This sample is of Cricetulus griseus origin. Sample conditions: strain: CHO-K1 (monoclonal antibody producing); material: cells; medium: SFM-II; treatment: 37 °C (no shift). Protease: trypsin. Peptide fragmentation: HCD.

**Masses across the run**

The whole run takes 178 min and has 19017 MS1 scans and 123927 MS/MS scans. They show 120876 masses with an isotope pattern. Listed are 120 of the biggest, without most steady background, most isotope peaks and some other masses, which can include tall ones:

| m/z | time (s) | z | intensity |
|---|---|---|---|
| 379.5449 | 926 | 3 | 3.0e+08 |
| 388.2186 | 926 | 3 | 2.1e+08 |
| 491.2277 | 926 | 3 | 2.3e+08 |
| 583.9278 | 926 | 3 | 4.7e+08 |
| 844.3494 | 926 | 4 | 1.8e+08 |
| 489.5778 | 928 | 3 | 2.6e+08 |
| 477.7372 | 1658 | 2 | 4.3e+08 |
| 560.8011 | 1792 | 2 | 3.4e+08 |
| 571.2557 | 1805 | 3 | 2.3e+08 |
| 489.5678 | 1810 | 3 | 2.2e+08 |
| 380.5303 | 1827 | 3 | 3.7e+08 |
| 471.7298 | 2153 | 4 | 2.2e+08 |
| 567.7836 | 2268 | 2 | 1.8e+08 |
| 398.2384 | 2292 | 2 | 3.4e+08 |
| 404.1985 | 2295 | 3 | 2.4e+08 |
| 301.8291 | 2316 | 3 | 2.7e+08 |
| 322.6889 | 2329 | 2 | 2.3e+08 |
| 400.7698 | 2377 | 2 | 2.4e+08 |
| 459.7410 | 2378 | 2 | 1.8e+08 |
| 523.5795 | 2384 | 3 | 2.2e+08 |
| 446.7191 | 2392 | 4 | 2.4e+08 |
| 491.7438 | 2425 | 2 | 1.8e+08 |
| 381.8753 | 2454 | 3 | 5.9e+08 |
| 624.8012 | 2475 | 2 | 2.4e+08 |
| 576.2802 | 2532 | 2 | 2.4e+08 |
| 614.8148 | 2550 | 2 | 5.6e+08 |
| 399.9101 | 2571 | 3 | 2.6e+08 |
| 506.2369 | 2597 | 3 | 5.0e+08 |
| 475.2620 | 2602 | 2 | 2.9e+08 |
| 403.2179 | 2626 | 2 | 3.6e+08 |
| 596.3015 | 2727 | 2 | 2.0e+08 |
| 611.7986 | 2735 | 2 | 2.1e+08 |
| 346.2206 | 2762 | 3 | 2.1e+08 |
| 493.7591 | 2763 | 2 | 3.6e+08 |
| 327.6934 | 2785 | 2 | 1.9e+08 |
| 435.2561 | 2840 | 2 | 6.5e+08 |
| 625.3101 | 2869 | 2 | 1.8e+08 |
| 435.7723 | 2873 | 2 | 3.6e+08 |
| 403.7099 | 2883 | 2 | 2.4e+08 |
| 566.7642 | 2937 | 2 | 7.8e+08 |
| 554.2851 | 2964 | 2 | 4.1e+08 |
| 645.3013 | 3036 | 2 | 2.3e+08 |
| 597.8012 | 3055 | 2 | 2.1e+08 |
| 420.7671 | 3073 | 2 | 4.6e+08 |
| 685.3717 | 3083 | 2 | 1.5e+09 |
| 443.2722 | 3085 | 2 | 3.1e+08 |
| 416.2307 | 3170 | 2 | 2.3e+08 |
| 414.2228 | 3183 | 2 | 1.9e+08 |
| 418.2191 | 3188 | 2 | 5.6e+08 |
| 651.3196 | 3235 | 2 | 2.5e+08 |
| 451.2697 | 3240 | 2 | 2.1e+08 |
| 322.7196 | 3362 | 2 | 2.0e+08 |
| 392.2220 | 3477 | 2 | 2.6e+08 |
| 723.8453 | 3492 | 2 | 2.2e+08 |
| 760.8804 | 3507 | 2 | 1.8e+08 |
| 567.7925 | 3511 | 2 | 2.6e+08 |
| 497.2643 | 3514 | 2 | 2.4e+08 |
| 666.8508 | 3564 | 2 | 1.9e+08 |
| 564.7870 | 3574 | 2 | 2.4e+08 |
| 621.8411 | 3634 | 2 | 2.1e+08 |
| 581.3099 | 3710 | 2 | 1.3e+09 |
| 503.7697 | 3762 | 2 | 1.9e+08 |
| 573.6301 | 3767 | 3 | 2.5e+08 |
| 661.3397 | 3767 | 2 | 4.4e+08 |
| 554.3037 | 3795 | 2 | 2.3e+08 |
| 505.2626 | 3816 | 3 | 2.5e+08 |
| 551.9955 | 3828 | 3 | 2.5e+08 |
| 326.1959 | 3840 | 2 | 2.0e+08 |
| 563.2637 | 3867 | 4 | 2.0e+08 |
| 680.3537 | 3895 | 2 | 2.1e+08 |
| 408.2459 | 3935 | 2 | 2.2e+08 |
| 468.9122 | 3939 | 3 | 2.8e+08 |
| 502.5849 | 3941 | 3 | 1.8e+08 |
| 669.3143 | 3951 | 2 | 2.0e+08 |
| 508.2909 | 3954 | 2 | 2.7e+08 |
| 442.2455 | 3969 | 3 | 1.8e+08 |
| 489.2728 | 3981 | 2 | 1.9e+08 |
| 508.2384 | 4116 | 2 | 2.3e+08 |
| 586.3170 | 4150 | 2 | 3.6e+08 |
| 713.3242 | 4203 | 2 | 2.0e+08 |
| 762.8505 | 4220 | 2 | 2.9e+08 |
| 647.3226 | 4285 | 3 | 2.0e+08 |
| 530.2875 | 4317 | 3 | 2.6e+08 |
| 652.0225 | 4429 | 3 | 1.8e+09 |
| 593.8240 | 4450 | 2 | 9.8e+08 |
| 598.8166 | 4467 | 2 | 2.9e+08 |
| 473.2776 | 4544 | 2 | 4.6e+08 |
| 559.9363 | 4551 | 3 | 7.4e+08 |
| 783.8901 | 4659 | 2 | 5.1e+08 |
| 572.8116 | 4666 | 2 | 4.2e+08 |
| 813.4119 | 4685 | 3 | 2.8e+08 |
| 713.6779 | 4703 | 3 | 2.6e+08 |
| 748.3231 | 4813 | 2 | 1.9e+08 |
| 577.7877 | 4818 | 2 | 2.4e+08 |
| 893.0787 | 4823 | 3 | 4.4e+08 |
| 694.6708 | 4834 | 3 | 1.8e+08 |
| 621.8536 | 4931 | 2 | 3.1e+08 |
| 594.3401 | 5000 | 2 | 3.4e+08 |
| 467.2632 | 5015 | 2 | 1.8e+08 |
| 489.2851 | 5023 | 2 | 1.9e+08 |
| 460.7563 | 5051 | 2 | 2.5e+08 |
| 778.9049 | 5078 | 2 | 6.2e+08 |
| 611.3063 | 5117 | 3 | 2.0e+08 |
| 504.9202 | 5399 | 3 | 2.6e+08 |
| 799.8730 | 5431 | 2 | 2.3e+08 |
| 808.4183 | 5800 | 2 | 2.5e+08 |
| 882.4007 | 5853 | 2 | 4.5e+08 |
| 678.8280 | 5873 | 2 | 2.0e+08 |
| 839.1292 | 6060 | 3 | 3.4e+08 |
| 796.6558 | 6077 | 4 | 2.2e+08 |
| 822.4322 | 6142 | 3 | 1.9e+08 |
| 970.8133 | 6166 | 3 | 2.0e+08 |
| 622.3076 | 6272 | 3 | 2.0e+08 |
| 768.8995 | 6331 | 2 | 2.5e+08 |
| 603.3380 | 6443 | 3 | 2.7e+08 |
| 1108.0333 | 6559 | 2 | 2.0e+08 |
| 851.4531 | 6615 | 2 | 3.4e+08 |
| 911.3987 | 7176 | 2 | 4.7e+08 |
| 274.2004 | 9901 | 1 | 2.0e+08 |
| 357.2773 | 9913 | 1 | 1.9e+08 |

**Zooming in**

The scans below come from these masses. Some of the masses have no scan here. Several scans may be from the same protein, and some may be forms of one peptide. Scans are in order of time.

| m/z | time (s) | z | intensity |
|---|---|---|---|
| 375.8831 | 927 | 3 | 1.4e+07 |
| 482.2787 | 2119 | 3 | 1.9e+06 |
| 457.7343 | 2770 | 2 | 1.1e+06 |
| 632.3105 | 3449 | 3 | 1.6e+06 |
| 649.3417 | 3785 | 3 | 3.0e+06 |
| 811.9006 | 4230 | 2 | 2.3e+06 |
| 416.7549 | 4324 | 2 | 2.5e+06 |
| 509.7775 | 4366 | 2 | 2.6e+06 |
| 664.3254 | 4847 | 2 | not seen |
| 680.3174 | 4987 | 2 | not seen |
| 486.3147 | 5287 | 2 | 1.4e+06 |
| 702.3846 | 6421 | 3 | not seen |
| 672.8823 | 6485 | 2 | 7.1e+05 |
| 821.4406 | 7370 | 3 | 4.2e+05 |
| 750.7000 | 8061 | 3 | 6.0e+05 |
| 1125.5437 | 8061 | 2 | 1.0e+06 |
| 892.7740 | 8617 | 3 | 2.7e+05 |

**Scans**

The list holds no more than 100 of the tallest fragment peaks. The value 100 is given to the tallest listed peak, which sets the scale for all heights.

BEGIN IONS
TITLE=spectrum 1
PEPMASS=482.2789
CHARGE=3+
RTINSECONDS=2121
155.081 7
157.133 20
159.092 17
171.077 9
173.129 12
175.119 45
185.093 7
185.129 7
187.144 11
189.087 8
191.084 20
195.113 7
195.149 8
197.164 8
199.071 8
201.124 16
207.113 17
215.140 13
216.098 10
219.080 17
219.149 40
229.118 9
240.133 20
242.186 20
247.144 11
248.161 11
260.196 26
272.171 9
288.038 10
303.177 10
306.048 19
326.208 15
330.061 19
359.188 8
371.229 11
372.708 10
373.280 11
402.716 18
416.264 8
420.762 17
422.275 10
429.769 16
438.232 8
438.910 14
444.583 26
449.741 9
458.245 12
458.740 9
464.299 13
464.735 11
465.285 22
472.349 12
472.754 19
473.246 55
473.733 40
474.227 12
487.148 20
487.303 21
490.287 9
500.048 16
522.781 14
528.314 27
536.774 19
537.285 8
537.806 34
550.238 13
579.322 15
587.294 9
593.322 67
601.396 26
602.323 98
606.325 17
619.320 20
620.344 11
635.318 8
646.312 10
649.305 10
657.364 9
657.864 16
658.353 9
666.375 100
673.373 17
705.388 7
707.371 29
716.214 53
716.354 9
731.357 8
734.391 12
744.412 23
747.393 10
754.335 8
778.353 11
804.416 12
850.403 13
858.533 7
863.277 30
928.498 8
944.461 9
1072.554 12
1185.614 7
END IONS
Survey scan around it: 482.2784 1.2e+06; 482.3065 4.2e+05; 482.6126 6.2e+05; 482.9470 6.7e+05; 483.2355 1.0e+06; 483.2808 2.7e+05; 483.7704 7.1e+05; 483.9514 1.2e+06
Identified fragments:
- 260.196: y2 +LK
- 373.280: y3 +L
- 187.144: y3²⁺
- 472.349: y4 +V
- 601.396: y5 +E
- 858.533: y7 +EK
- 429.769: y7²⁺
- 537.806: y9²⁺ +SE
- 602.323: y10²⁺ +E
- 666.375: y11²⁺ +K
- 444.583: y11³⁺
- 242.186: b2 +LK
- 371.229: b3 +E
- 716.354: b6 +SEE
- 1072.554: b9 +KEV
- 536.774: b9²⁺
- 593.322: b10²⁺ +L
- 420.762: y7-H2O²⁺
- 657.364: y11-H2O²⁺
- 657.864: y11-NH3²⁺
Candidate peptides:
#1 LKESEEKEVLLK (99%)

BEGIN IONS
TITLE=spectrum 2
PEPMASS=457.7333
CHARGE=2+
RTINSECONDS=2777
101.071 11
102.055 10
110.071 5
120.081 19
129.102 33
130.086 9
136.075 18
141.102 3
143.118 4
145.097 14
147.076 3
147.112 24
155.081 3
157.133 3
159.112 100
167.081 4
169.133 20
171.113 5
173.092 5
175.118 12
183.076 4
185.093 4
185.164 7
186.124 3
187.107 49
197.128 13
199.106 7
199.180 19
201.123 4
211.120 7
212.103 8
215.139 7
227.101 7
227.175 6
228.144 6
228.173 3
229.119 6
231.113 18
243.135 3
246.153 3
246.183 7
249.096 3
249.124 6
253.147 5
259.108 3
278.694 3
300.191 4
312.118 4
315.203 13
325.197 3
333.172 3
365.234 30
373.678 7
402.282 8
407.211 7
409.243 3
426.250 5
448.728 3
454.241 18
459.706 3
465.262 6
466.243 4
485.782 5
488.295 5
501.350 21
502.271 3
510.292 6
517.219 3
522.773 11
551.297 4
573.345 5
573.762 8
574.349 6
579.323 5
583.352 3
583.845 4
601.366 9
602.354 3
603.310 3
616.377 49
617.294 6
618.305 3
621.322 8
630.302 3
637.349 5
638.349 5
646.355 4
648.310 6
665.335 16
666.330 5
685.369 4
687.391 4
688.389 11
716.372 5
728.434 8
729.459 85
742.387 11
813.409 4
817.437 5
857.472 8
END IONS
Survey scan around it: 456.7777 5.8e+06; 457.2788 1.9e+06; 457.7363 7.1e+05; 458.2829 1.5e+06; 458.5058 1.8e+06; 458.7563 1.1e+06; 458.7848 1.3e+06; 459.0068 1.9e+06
Identified fragments:
- 147.112: y1 +K
- 246.183: y2 +V
- 409.243: y3 +Y
- 510.292: y4 +T
- 638.349: y5 +Q
- 129.102: y1-H2O
- 130.086: y1-NH3
- 621.322: y5-NH3
- 259.108: b2-H2O
- 102.055: a1
- 249.124: a2
- 448.728: prec-H2O²⁺
- 101.071: Imm-Q
- 120.081: Imm-F
- 136.075: Imm-Y
Candidate peptides:
#1 EFQTYVK (90%)

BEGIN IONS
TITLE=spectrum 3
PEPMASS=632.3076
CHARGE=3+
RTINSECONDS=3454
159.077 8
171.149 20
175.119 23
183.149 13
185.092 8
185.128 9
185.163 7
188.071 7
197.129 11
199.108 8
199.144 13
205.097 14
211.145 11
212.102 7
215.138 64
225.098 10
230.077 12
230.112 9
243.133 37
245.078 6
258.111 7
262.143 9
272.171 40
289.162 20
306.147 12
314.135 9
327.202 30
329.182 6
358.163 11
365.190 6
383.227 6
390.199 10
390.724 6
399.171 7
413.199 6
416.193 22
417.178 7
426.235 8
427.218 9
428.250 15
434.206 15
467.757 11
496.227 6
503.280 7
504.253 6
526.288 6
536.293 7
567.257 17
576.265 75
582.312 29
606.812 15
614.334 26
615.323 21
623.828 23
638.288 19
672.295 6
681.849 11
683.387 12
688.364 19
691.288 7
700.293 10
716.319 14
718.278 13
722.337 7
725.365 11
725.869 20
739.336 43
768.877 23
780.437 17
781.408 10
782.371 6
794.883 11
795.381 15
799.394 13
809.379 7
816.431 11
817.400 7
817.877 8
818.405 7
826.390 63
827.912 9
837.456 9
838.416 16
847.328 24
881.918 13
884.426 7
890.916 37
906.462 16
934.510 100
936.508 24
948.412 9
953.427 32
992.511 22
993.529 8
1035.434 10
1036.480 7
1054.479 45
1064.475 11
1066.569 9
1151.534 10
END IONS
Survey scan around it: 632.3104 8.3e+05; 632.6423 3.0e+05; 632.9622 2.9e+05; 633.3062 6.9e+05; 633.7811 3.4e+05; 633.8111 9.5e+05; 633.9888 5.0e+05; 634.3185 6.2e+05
Identified fragments:
- 175.119: y1 +R
- 683.387: y6
- 780.437: y7 +P
- 390.724: y7²⁺
- 837.456: y8 +G
- 934.510: y9 +P
- 467.757: y9²⁺
- 536.293: y10²⁺ +H
- 681.849: y13²⁺ +GFS
- 725.365: y14²⁺ +S
- 768.877: y15²⁺ +S
- 826.390: y16²⁺ +D
- 890.916: y17²⁺ +E
- 243.133: b2 +IE
- 358.163: b3 +D
- 817.400: y16-H2O²⁺
- 817.877: y16-NH3²⁺
- 881.918: y17-H2O²⁺
- 215.138: a2
- 725.869: y14²⁺ isotope
Candidate peptides:
#1 IEDSSGFSHPGPPPLNSR at M+1 (99%)

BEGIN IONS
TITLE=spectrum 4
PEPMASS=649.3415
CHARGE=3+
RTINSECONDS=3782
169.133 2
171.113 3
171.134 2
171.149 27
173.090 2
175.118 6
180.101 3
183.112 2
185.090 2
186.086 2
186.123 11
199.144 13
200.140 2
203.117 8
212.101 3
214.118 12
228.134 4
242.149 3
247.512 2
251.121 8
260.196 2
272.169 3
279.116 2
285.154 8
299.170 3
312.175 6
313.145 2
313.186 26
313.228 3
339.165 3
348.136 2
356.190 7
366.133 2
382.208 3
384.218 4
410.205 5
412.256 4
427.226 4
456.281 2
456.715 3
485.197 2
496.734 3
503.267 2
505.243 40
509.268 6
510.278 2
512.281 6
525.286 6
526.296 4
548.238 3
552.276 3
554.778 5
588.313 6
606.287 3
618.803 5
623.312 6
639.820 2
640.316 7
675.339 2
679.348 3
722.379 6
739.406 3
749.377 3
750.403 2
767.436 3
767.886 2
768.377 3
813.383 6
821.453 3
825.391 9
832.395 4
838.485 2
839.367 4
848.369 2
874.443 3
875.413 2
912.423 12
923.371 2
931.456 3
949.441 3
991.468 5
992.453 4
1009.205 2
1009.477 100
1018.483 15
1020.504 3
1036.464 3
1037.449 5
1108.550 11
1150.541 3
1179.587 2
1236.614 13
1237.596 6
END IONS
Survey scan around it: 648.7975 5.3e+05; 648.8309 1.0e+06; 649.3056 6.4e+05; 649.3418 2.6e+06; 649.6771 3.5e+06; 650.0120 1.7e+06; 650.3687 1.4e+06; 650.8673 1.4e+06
Identified fragments:
- 175.118: y1 +R
- 312.175: y2 +H
- 525.286: y4 +NV
- 640.316: y5 +D
- 768.377: y6 +Q
- 825.391: y7 +G
- 912.423: y8 +S
- 456.715: y8²⁺
- 1009.477: y9 +P
- 505.243: y9²⁺
- 1108.550: y10 +V
- 554.778: y10²⁺
- 1179.587: y11 +A
- 1236.614: y12 +G
- 618.803: y12²⁺
- 675.339: y13²⁺ +L
- 767.886: y15²⁺ +AN
- 874.443: y17²⁺ +NV
- 199.144: b2 +VV
- 313.186: b3 +N
- 412.256: b4 +V
- 767.436: b8
- 838.485: b9 +A
- 991.468: y9-H2O
- 992.453: y9-NH3
- 496.734: y9-NH3²⁺
- 750.403: b8-NH3
- 821.453: b9-NH3
- 171.149: a2
- 171.113: int. VA
- 185.090: int. PS
- 186.086: int. AN
- 186.123: int. VN-CO
- 200.140: int. NL-CO
- 214.118: int. VN
- 228.134: int. NL
- 242.149: int. LGA
- 285.154: int. NVA
- 299.170: int. ANL
- 356.190: int. ANLG
- 485.197: int. PSGQD
Candidate peptides:
#1 VVNVANLGAVPSGQDNVHR (99%)

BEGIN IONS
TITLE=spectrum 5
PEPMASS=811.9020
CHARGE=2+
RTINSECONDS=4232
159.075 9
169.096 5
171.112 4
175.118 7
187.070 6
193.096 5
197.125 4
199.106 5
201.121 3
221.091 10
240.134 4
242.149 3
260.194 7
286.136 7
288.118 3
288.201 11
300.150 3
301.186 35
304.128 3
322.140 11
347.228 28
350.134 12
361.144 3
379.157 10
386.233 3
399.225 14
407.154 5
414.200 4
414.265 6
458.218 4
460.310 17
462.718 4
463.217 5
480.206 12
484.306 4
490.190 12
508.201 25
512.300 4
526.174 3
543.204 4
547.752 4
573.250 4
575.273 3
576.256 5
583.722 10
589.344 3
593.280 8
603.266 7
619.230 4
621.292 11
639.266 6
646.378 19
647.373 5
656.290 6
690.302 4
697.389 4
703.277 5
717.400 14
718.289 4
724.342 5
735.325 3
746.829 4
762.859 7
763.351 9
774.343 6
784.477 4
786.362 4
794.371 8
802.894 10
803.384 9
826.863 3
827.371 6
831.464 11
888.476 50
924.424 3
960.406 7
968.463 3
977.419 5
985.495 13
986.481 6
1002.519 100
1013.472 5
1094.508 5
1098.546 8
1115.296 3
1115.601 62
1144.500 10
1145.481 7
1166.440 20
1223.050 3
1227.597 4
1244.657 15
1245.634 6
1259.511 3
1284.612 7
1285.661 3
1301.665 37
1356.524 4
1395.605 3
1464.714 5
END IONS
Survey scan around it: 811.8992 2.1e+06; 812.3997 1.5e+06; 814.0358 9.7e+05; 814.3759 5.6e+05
Identified fragments:
- 260.194: y2 +LK
- 347.228: y3 +S
- 460.310: y4 +I
- 589.344: y5 +E
- 646.378: y6 +G
- 717.400: y7 +A
- 831.464: y8 +N
- 888.476: y9 +G
- 1002.519: y10 +N
- 1115.601: y11 +I
- 1244.657: y12 +E
- 1301.665: y13 +G
- 1464.714: y14 +Y
- 159.075: b2 +TG
- 322.140: b3 +Y
- 379.157: b4 +G
- 508.201: b5 +E
- 621.292: b6 +I
- 735.325: b7 +N
- 977.419: b10 +GNA
- 985.495: y10-NH3
- 1227.597: y12-NH3
- 1284.612: y13-NH3
- 724.342: y14-NH3²⁺
- 304.128: b3-H2O
- 361.144: b4-H2O
- 490.190: b5-H2O
- 603.266: b6-H2O
- 718.289: b7-NH3
- 774.343: b8-H2O
- 960.406: b10-NH3
- 1145.481: b12-H2O
- 480.206: a5
- 802.894: prec-H2O²⁺
- 803.384: prec-NH3²⁺
- 187.070: int. GE
- 193.096: int. GY-CO
- 201.121: int. IS
- 221.091: int. GY
- 350.134: int. YGE
- 407.154: int. GYGE
- 463.217: int. YGEI
Candidate peptides:
#1 TGYGEINGNAGEISLK (99%)

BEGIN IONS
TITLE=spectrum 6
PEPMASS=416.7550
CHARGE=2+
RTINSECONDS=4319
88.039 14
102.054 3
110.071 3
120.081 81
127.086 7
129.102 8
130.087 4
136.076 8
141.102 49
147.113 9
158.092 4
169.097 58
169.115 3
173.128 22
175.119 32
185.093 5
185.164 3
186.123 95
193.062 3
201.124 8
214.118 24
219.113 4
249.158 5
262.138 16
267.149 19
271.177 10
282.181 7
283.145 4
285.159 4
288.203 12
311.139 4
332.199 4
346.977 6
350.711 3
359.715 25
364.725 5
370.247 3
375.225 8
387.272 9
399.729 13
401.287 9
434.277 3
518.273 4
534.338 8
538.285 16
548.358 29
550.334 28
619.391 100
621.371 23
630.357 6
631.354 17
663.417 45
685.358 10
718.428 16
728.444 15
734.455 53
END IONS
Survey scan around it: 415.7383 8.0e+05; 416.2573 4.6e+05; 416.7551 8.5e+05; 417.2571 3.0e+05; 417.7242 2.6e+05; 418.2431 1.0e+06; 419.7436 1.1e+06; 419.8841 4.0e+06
Identified fragments:
- 175.119: y1 +R
- 288.203: y2 +L
- 401.287: y3 +I
- 548.358: y4 +F
- 619.391: y5 +A
- 214.118: b2 +NV
- 285.159: b3 +A
- 158.092: y1-NH3
- 271.177: y2-NH3
- 267.149: b3-H2O
- 186.123: a2
- 219.113: int. AF
- 332.199: int. AFI
- 120.081: Imm-F
Candidate peptides:
#1 NVAFILR (99%)

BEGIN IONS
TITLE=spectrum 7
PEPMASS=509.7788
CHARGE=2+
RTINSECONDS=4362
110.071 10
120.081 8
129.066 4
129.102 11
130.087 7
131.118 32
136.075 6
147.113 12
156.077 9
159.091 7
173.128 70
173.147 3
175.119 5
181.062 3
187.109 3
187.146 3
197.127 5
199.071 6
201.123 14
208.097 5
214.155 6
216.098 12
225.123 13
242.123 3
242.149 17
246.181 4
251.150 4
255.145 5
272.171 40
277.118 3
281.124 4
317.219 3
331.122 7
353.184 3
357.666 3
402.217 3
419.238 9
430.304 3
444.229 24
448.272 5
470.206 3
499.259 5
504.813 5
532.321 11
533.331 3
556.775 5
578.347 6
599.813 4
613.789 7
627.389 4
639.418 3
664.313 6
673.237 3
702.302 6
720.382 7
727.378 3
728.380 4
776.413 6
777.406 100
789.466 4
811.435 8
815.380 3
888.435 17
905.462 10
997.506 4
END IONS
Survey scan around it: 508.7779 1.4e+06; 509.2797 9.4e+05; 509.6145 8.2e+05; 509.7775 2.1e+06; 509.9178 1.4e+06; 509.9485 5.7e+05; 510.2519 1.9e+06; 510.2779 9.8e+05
Identified fragments:
- 175.119: y1 +R
- 272.171: y2 +P
- 419.238: y3 +F
- 532.321: y4 +L
- 720.382: y6 +GM
- 777.406: y7 +G
- 905.462: y8 +Q
- 242.149: b2 +LQ
- 255.145: y2-NH3
- 888.435: y8-NH3
- 225.123: b2-NH3
- 470.206: b5-NH3
- 214.155: a2
- 120.081: Imm-F
Candidate peptides:
#1 LQGGMLFPR (99%)

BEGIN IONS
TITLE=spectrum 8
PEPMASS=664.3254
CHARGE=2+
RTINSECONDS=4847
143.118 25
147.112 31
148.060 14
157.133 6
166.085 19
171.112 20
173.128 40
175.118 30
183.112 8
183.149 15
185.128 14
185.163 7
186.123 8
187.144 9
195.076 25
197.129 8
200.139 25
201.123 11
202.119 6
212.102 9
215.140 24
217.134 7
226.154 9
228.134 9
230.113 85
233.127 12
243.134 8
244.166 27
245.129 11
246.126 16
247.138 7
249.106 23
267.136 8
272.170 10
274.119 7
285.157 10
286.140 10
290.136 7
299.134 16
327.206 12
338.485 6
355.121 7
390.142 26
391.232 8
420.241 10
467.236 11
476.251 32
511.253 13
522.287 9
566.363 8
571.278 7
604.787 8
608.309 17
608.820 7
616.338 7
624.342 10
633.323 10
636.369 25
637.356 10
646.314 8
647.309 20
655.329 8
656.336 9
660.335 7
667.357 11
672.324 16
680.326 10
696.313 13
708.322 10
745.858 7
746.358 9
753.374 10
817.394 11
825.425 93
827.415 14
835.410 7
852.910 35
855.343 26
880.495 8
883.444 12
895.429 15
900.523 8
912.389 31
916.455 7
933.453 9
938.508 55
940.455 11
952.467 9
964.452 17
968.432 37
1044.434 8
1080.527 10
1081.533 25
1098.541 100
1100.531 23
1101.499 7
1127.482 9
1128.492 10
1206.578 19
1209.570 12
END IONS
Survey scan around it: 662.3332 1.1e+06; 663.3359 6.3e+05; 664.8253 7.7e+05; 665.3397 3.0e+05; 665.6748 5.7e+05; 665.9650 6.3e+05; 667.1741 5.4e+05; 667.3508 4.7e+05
Identified fragments:
- 166.085: y1 +F
- 267.136: y2 +T
- 511.253: y4 +PF
- 667.357: y5 +R
- 825.425: y7 +GT
- 938.508: y8 +L
- 1098.541: y9 +C[Carbamidomethyl]
- 230.113: b2 +TQ
- 390.142: b3 +C[Carbamidomethyl]
- 817.394: b7
- 1080.527: y9-H2O
- 1209.570: y10-NH3
- 604.787: y10-H2O²⁺
- 212.102: b2-H2O
- 202.119: a2
- 655.329: prec-H2O²⁺
Candidate peptides:
#1 TQC[Carbamidomethyl]LGTRPFTF (99%)

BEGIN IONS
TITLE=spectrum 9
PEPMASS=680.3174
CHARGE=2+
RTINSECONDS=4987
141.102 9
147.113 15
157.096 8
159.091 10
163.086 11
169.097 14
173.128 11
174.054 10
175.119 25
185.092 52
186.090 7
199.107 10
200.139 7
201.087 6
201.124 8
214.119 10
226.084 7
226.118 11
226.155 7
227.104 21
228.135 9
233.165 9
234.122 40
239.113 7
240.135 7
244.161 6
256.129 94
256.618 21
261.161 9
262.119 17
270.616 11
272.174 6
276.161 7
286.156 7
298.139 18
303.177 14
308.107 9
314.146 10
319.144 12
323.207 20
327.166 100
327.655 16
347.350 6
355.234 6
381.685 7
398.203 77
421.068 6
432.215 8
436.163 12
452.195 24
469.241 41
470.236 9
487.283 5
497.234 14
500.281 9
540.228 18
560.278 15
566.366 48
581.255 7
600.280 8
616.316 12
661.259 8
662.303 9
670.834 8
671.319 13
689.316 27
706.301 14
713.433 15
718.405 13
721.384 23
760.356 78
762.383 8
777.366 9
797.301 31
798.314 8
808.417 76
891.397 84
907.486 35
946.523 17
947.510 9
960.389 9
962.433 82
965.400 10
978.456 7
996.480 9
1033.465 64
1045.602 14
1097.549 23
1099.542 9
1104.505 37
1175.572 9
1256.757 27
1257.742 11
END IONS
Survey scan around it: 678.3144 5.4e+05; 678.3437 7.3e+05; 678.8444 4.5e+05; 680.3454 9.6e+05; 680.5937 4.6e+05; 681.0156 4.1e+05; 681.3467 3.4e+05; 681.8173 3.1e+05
Identified fragments:
- 175.119: y1 +R
- 303.177: y3 +GA
- 432.215: y4 +E
- 560.278: y5 +Q
- 689.316: y6 +E
- 760.356: y7 +A
- 891.397: y8 +M
- 962.433: y9 +A
- 1033.465: y10 +A
- 1104.505: y11 +A
- 185.092: b2 +[Acetyl]-AA
- 256.129: b3 +A
- 327.166: b4 +A
- 398.203: b5 +A
- 469.241: b6 +A
- 600.280: b7 +M
- 671.319: b8 +A
- 157.096: a2
- 228.135: a3
- 201.087: int. AE
- 214.119: int. AAA
Candidate peptides:
#1 [Acetyl]-AAAAAAMAEQEGAR (99%)

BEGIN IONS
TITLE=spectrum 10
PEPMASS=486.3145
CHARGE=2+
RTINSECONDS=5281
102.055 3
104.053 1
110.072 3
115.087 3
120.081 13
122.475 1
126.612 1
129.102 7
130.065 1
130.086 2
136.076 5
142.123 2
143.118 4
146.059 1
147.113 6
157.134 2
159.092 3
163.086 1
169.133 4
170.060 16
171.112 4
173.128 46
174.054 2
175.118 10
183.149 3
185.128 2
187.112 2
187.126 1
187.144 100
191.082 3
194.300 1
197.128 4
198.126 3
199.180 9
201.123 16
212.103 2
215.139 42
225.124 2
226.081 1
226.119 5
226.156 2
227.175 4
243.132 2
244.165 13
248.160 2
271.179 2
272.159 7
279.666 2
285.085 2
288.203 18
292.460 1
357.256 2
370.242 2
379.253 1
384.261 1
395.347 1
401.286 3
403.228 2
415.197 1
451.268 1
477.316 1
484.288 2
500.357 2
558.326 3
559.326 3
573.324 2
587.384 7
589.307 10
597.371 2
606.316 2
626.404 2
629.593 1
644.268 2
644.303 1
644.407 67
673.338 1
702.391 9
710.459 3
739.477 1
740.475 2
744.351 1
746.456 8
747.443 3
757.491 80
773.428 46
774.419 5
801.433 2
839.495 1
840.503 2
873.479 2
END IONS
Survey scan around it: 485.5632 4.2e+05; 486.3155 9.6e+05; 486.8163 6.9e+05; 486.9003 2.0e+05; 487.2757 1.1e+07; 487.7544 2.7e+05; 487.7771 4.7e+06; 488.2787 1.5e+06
Identified fragments:
- 175.118: y1 +R
- 288.203: y2 +L
- 401.286: y3 +L
- 500.357: y4 +V
- 587.384: y5 +S
- 644.407: y6 +G
- 757.491: y7 +I
- 379.253: y7²⁺
- 215.139: b2 +TL
- 271.179: y2-NH3
- 384.261: y3-NH3
- 739.477: y7-H2O
- 370.242: y7-H2O²⁺
- 197.128: b2-H2O
- 187.144: a2
- 143.118: int. IG-CO
- 171.112: int. IG
- 199.180: int. LI-CO
- 227.175: int. LI
Candidate peptides:
#1 TLIGSVLLR (99%)

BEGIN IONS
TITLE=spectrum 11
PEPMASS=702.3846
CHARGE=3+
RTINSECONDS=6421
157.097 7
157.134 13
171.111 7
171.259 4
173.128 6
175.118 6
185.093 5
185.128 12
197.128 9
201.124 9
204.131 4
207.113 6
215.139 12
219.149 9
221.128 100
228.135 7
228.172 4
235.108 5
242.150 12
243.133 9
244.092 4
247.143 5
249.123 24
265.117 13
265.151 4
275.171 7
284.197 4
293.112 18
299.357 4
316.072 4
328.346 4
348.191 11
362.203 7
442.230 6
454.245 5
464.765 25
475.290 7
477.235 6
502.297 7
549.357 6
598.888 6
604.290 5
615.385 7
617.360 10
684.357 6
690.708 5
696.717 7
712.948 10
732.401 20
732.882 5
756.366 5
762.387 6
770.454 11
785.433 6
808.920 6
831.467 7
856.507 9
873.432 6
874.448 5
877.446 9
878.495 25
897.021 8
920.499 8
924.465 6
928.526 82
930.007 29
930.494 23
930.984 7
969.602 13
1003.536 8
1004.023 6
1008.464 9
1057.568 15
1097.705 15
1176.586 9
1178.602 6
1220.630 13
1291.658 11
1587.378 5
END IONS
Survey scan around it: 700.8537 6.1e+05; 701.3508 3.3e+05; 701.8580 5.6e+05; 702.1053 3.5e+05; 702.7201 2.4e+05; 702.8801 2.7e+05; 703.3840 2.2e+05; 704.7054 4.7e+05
Identified fragments:
- 275.171: y3 +GAK
- 502.297: y5 +NL
- 615.385: y6 +L
- 969.602: y9 +LQI
- 1097.705: y10 +K
- 549.357: y10²⁺
- 598.888: y11²⁺ +V
- 712.948: y13²⁺ +DL
- 770.454: y14²⁺ +D
- 878.495: y16²⁺ +SE
- 249.123: b2 +TF
- 1008.464: b9
- 201.124: y2-NH3
- 920.499: y17-NH3²⁺
- 221.128: a2
- 696.717: prec-NH3³⁺
- 242.150: int. LGA
Candidate peptides:
#1 TFTSEDDLVKLQILNLGAK (99%)

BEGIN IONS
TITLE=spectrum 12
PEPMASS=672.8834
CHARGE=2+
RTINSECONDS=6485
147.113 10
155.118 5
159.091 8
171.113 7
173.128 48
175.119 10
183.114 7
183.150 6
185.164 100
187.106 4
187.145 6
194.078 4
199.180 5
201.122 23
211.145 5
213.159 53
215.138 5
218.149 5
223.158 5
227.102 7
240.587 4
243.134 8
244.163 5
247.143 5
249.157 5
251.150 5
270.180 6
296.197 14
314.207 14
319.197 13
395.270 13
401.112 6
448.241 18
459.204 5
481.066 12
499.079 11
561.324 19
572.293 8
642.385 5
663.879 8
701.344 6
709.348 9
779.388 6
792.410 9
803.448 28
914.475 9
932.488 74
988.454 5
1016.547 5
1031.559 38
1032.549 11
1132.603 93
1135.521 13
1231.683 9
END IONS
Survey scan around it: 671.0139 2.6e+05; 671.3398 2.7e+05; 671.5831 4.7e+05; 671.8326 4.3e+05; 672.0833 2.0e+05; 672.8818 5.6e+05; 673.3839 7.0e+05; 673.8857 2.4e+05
Identified fragments:
- 147.113: y1 +K
- 218.149: y2 +A
- 319.197: y3 +T
- 448.241: y4 +E
- 561.324: y5 +L
- 803.448: y7 +EL
- 932.488: y8 +E
- 1031.559: y9 +V
- 1132.603: y10 +T
- 1231.683: y11 +V
- 213.159: b2 +LV
- 314.207: b3 +T
- 201.122: y2-NH3
- 914.475: y8-H2O
- 296.197: b3-H2O
- 395.270: b4-H2O
- 185.164: a2
- 663.879: prec-H2O²⁺
- 215.138: int. EL-CO
- 243.134: int. EL
Candidate peptides:
#1 LVTVEELLETAK (99%)

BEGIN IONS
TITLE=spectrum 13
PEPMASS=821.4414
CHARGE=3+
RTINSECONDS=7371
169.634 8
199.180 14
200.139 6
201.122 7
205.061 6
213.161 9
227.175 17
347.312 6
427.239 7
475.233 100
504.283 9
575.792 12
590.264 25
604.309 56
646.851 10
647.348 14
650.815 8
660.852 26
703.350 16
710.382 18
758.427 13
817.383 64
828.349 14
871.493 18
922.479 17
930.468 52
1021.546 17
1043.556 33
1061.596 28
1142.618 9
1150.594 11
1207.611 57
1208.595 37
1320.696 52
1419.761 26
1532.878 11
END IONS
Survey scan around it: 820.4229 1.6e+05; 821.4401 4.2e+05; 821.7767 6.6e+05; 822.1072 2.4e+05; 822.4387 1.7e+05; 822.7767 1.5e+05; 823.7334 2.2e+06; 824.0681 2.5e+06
Identified fragments:
- 475.233: y4
- 590.264: y5 +D
- 703.350: y6 +I
- 817.383: y7 +N
- 930.468: y8 +I
- 1043.556: y9 +L
- 1142.618: y10 +V
- 922.479: b8
- 1021.546: b9 +V
- 1150.594: b10 +E
- 575.792: b10²⁺
- 1207.611: b11 +G
- 604.309: b11²⁺
- 1320.696: b12 +L
- 660.852: b12²⁺
- 1419.761: b13 +V
- 710.382: b13²⁺
- 200.139: y2-H2O
- 201.122: y2-NH3
- 758.427: b14-NH3²⁺
- 871.493: b16-H2O²⁺
- 199.180: int. LI-CO
- 213.161: int. LV
- 227.175: int. LI
Candidate peptides:
#1 FALNHPELVEGLVLINIDPC[Carbamidomethyl]AK (99%)

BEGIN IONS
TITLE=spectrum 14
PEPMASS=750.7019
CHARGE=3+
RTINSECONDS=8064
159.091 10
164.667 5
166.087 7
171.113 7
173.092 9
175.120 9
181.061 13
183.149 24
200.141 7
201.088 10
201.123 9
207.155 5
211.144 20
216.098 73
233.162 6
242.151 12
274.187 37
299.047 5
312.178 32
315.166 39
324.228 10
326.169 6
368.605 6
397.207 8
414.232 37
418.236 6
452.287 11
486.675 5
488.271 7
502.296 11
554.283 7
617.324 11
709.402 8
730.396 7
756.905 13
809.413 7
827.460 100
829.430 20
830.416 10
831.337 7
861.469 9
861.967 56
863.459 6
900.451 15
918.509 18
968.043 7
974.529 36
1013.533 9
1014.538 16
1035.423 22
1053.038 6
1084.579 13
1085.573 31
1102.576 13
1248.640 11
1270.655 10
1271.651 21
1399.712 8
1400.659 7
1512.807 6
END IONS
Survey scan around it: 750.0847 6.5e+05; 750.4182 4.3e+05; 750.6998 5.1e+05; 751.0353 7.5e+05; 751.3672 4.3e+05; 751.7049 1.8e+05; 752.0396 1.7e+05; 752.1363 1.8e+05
Identified fragments:
- 175.120: y1 +R
- 274.187: y2 +V
- 502.296: y4 +LD
- 617.324: y5 +D
- 730.396: y6 +I
- 827.460: y7 +P
- 414.232: y7²⁺
- 974.529: y8 +F
- 1102.576: y9 +Q
- 201.088: b2 +EA
- 831.337: b8
- 1035.423: b10 +FG
- 1084.579: y9-H2O
- 1085.573: y9-NH3
- 397.207: b4-H2O
- 173.092: a2
- 326.169: int. PID
- 554.283: int. PIDLD
Candidate peptides:
#1 EALTDADDFGLQFPIDLDVR (99%)

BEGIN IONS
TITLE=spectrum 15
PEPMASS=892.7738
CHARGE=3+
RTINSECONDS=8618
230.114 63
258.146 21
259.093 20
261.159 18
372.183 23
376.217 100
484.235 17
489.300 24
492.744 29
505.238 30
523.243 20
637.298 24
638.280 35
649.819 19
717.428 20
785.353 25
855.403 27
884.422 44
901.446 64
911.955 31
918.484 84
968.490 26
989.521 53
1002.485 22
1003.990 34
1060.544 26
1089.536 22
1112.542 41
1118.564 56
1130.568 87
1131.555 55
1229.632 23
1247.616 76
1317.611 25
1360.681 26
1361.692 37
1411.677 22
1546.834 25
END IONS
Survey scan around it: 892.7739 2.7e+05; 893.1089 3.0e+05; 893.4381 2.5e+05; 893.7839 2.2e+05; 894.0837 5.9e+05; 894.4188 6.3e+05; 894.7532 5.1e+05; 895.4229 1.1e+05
Identified fragments:
- 376.217: y3 +TQK
- 489.300: y4 +L
- 918.484: y8
- 989.521: y9 +A
- 1118.564: y10 +E
- 1247.616: y11 +E
- 1360.681: y12 +L
- 901.446: b8
- 1002.485: b9 +T
- 258.146: y2-NH3
- 523.243: b5-NH3
- 637.298: b6-H2O
- 638.280: b6-NH3
- 1112.542: b10-H2O
- 230.114: int. TQ
- 259.093: int. EE
- 1361.692: y12 isotope
Candidate peptides:
#1 QPNSLDFVTQWLEEASNDLLTQK (99%)

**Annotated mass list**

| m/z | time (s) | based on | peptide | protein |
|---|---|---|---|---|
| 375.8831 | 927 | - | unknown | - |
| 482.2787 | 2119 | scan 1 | LKESEEKEVLLK | Ppp4r3a |
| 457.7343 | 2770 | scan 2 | EFQTYVK | Ap3b1 |
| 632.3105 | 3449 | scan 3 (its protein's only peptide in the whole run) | IEDSSGFSHPGPPPLNSR at M+1 | Tcf25 (rests on one peptide) |
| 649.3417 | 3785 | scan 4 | VVNVANLGAVPSGQDNVHR | Ap3b1 |
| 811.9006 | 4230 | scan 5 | TGYGEINGNAGEISLK | Nuclear FMR1 interacting protein 2 (A0A8C2MPD8) |
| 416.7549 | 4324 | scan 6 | NVAFILR | Gusb |
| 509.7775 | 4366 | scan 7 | LQGGMLFPR | Gusb |
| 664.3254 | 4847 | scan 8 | TQC[Carbamidomethyl]LGTRPFTF | Gusb |
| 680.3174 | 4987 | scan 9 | [Acetyl]-AAAAAAMAEQEGAR | Get4 |
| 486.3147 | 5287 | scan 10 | TLIGSVLLR | Ap3b1 |
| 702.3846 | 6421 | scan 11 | TFTSEDDLVKLQILNLGAK | Ap3b1 |
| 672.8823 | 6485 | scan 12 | LVTVEELLETAK | T-complex protein 11-like protein 1 (G3GYX3) |
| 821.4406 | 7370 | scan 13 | FALNHPELVEGLVLINIDPC[Carbamidomethyl]AK | Protein NDRG3 (A0A9J7G7Z1) |
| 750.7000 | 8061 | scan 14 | EALTDADDFGLQFPIDLDVR | Plscr3 |
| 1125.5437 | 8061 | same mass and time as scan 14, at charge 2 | EALTDADDFGLQFPIDLDVR | Plscr3 |
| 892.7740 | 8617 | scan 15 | QPNSLDFVTQWLEEASNDLLTQK | T-complex protein 11-like protein 1 (G3GYX3) |

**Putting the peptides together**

- Scans 2, 4, 10 and 11: 4 peptides of AP-3 complex subunit beta (Ap3b1, G3H316). These scans cover residues 407-413, 523-541, 1023-1041 and 1074-1082 of its 1091 residues.
- Scans 6, 7 and 8: 3 peptides of Beta-glucuronidase (Gusb, A0A9J7G0H5). These scans cover residues 30-38, 641-647 and 666-676 of its 676 residues.
- Scans 12 and 15: 2 peptides of T-complex protein 11-like protein 1 (I79_003021, G3GYX3). These scans cover residues 337-348 and 534-556 of its 786 residues.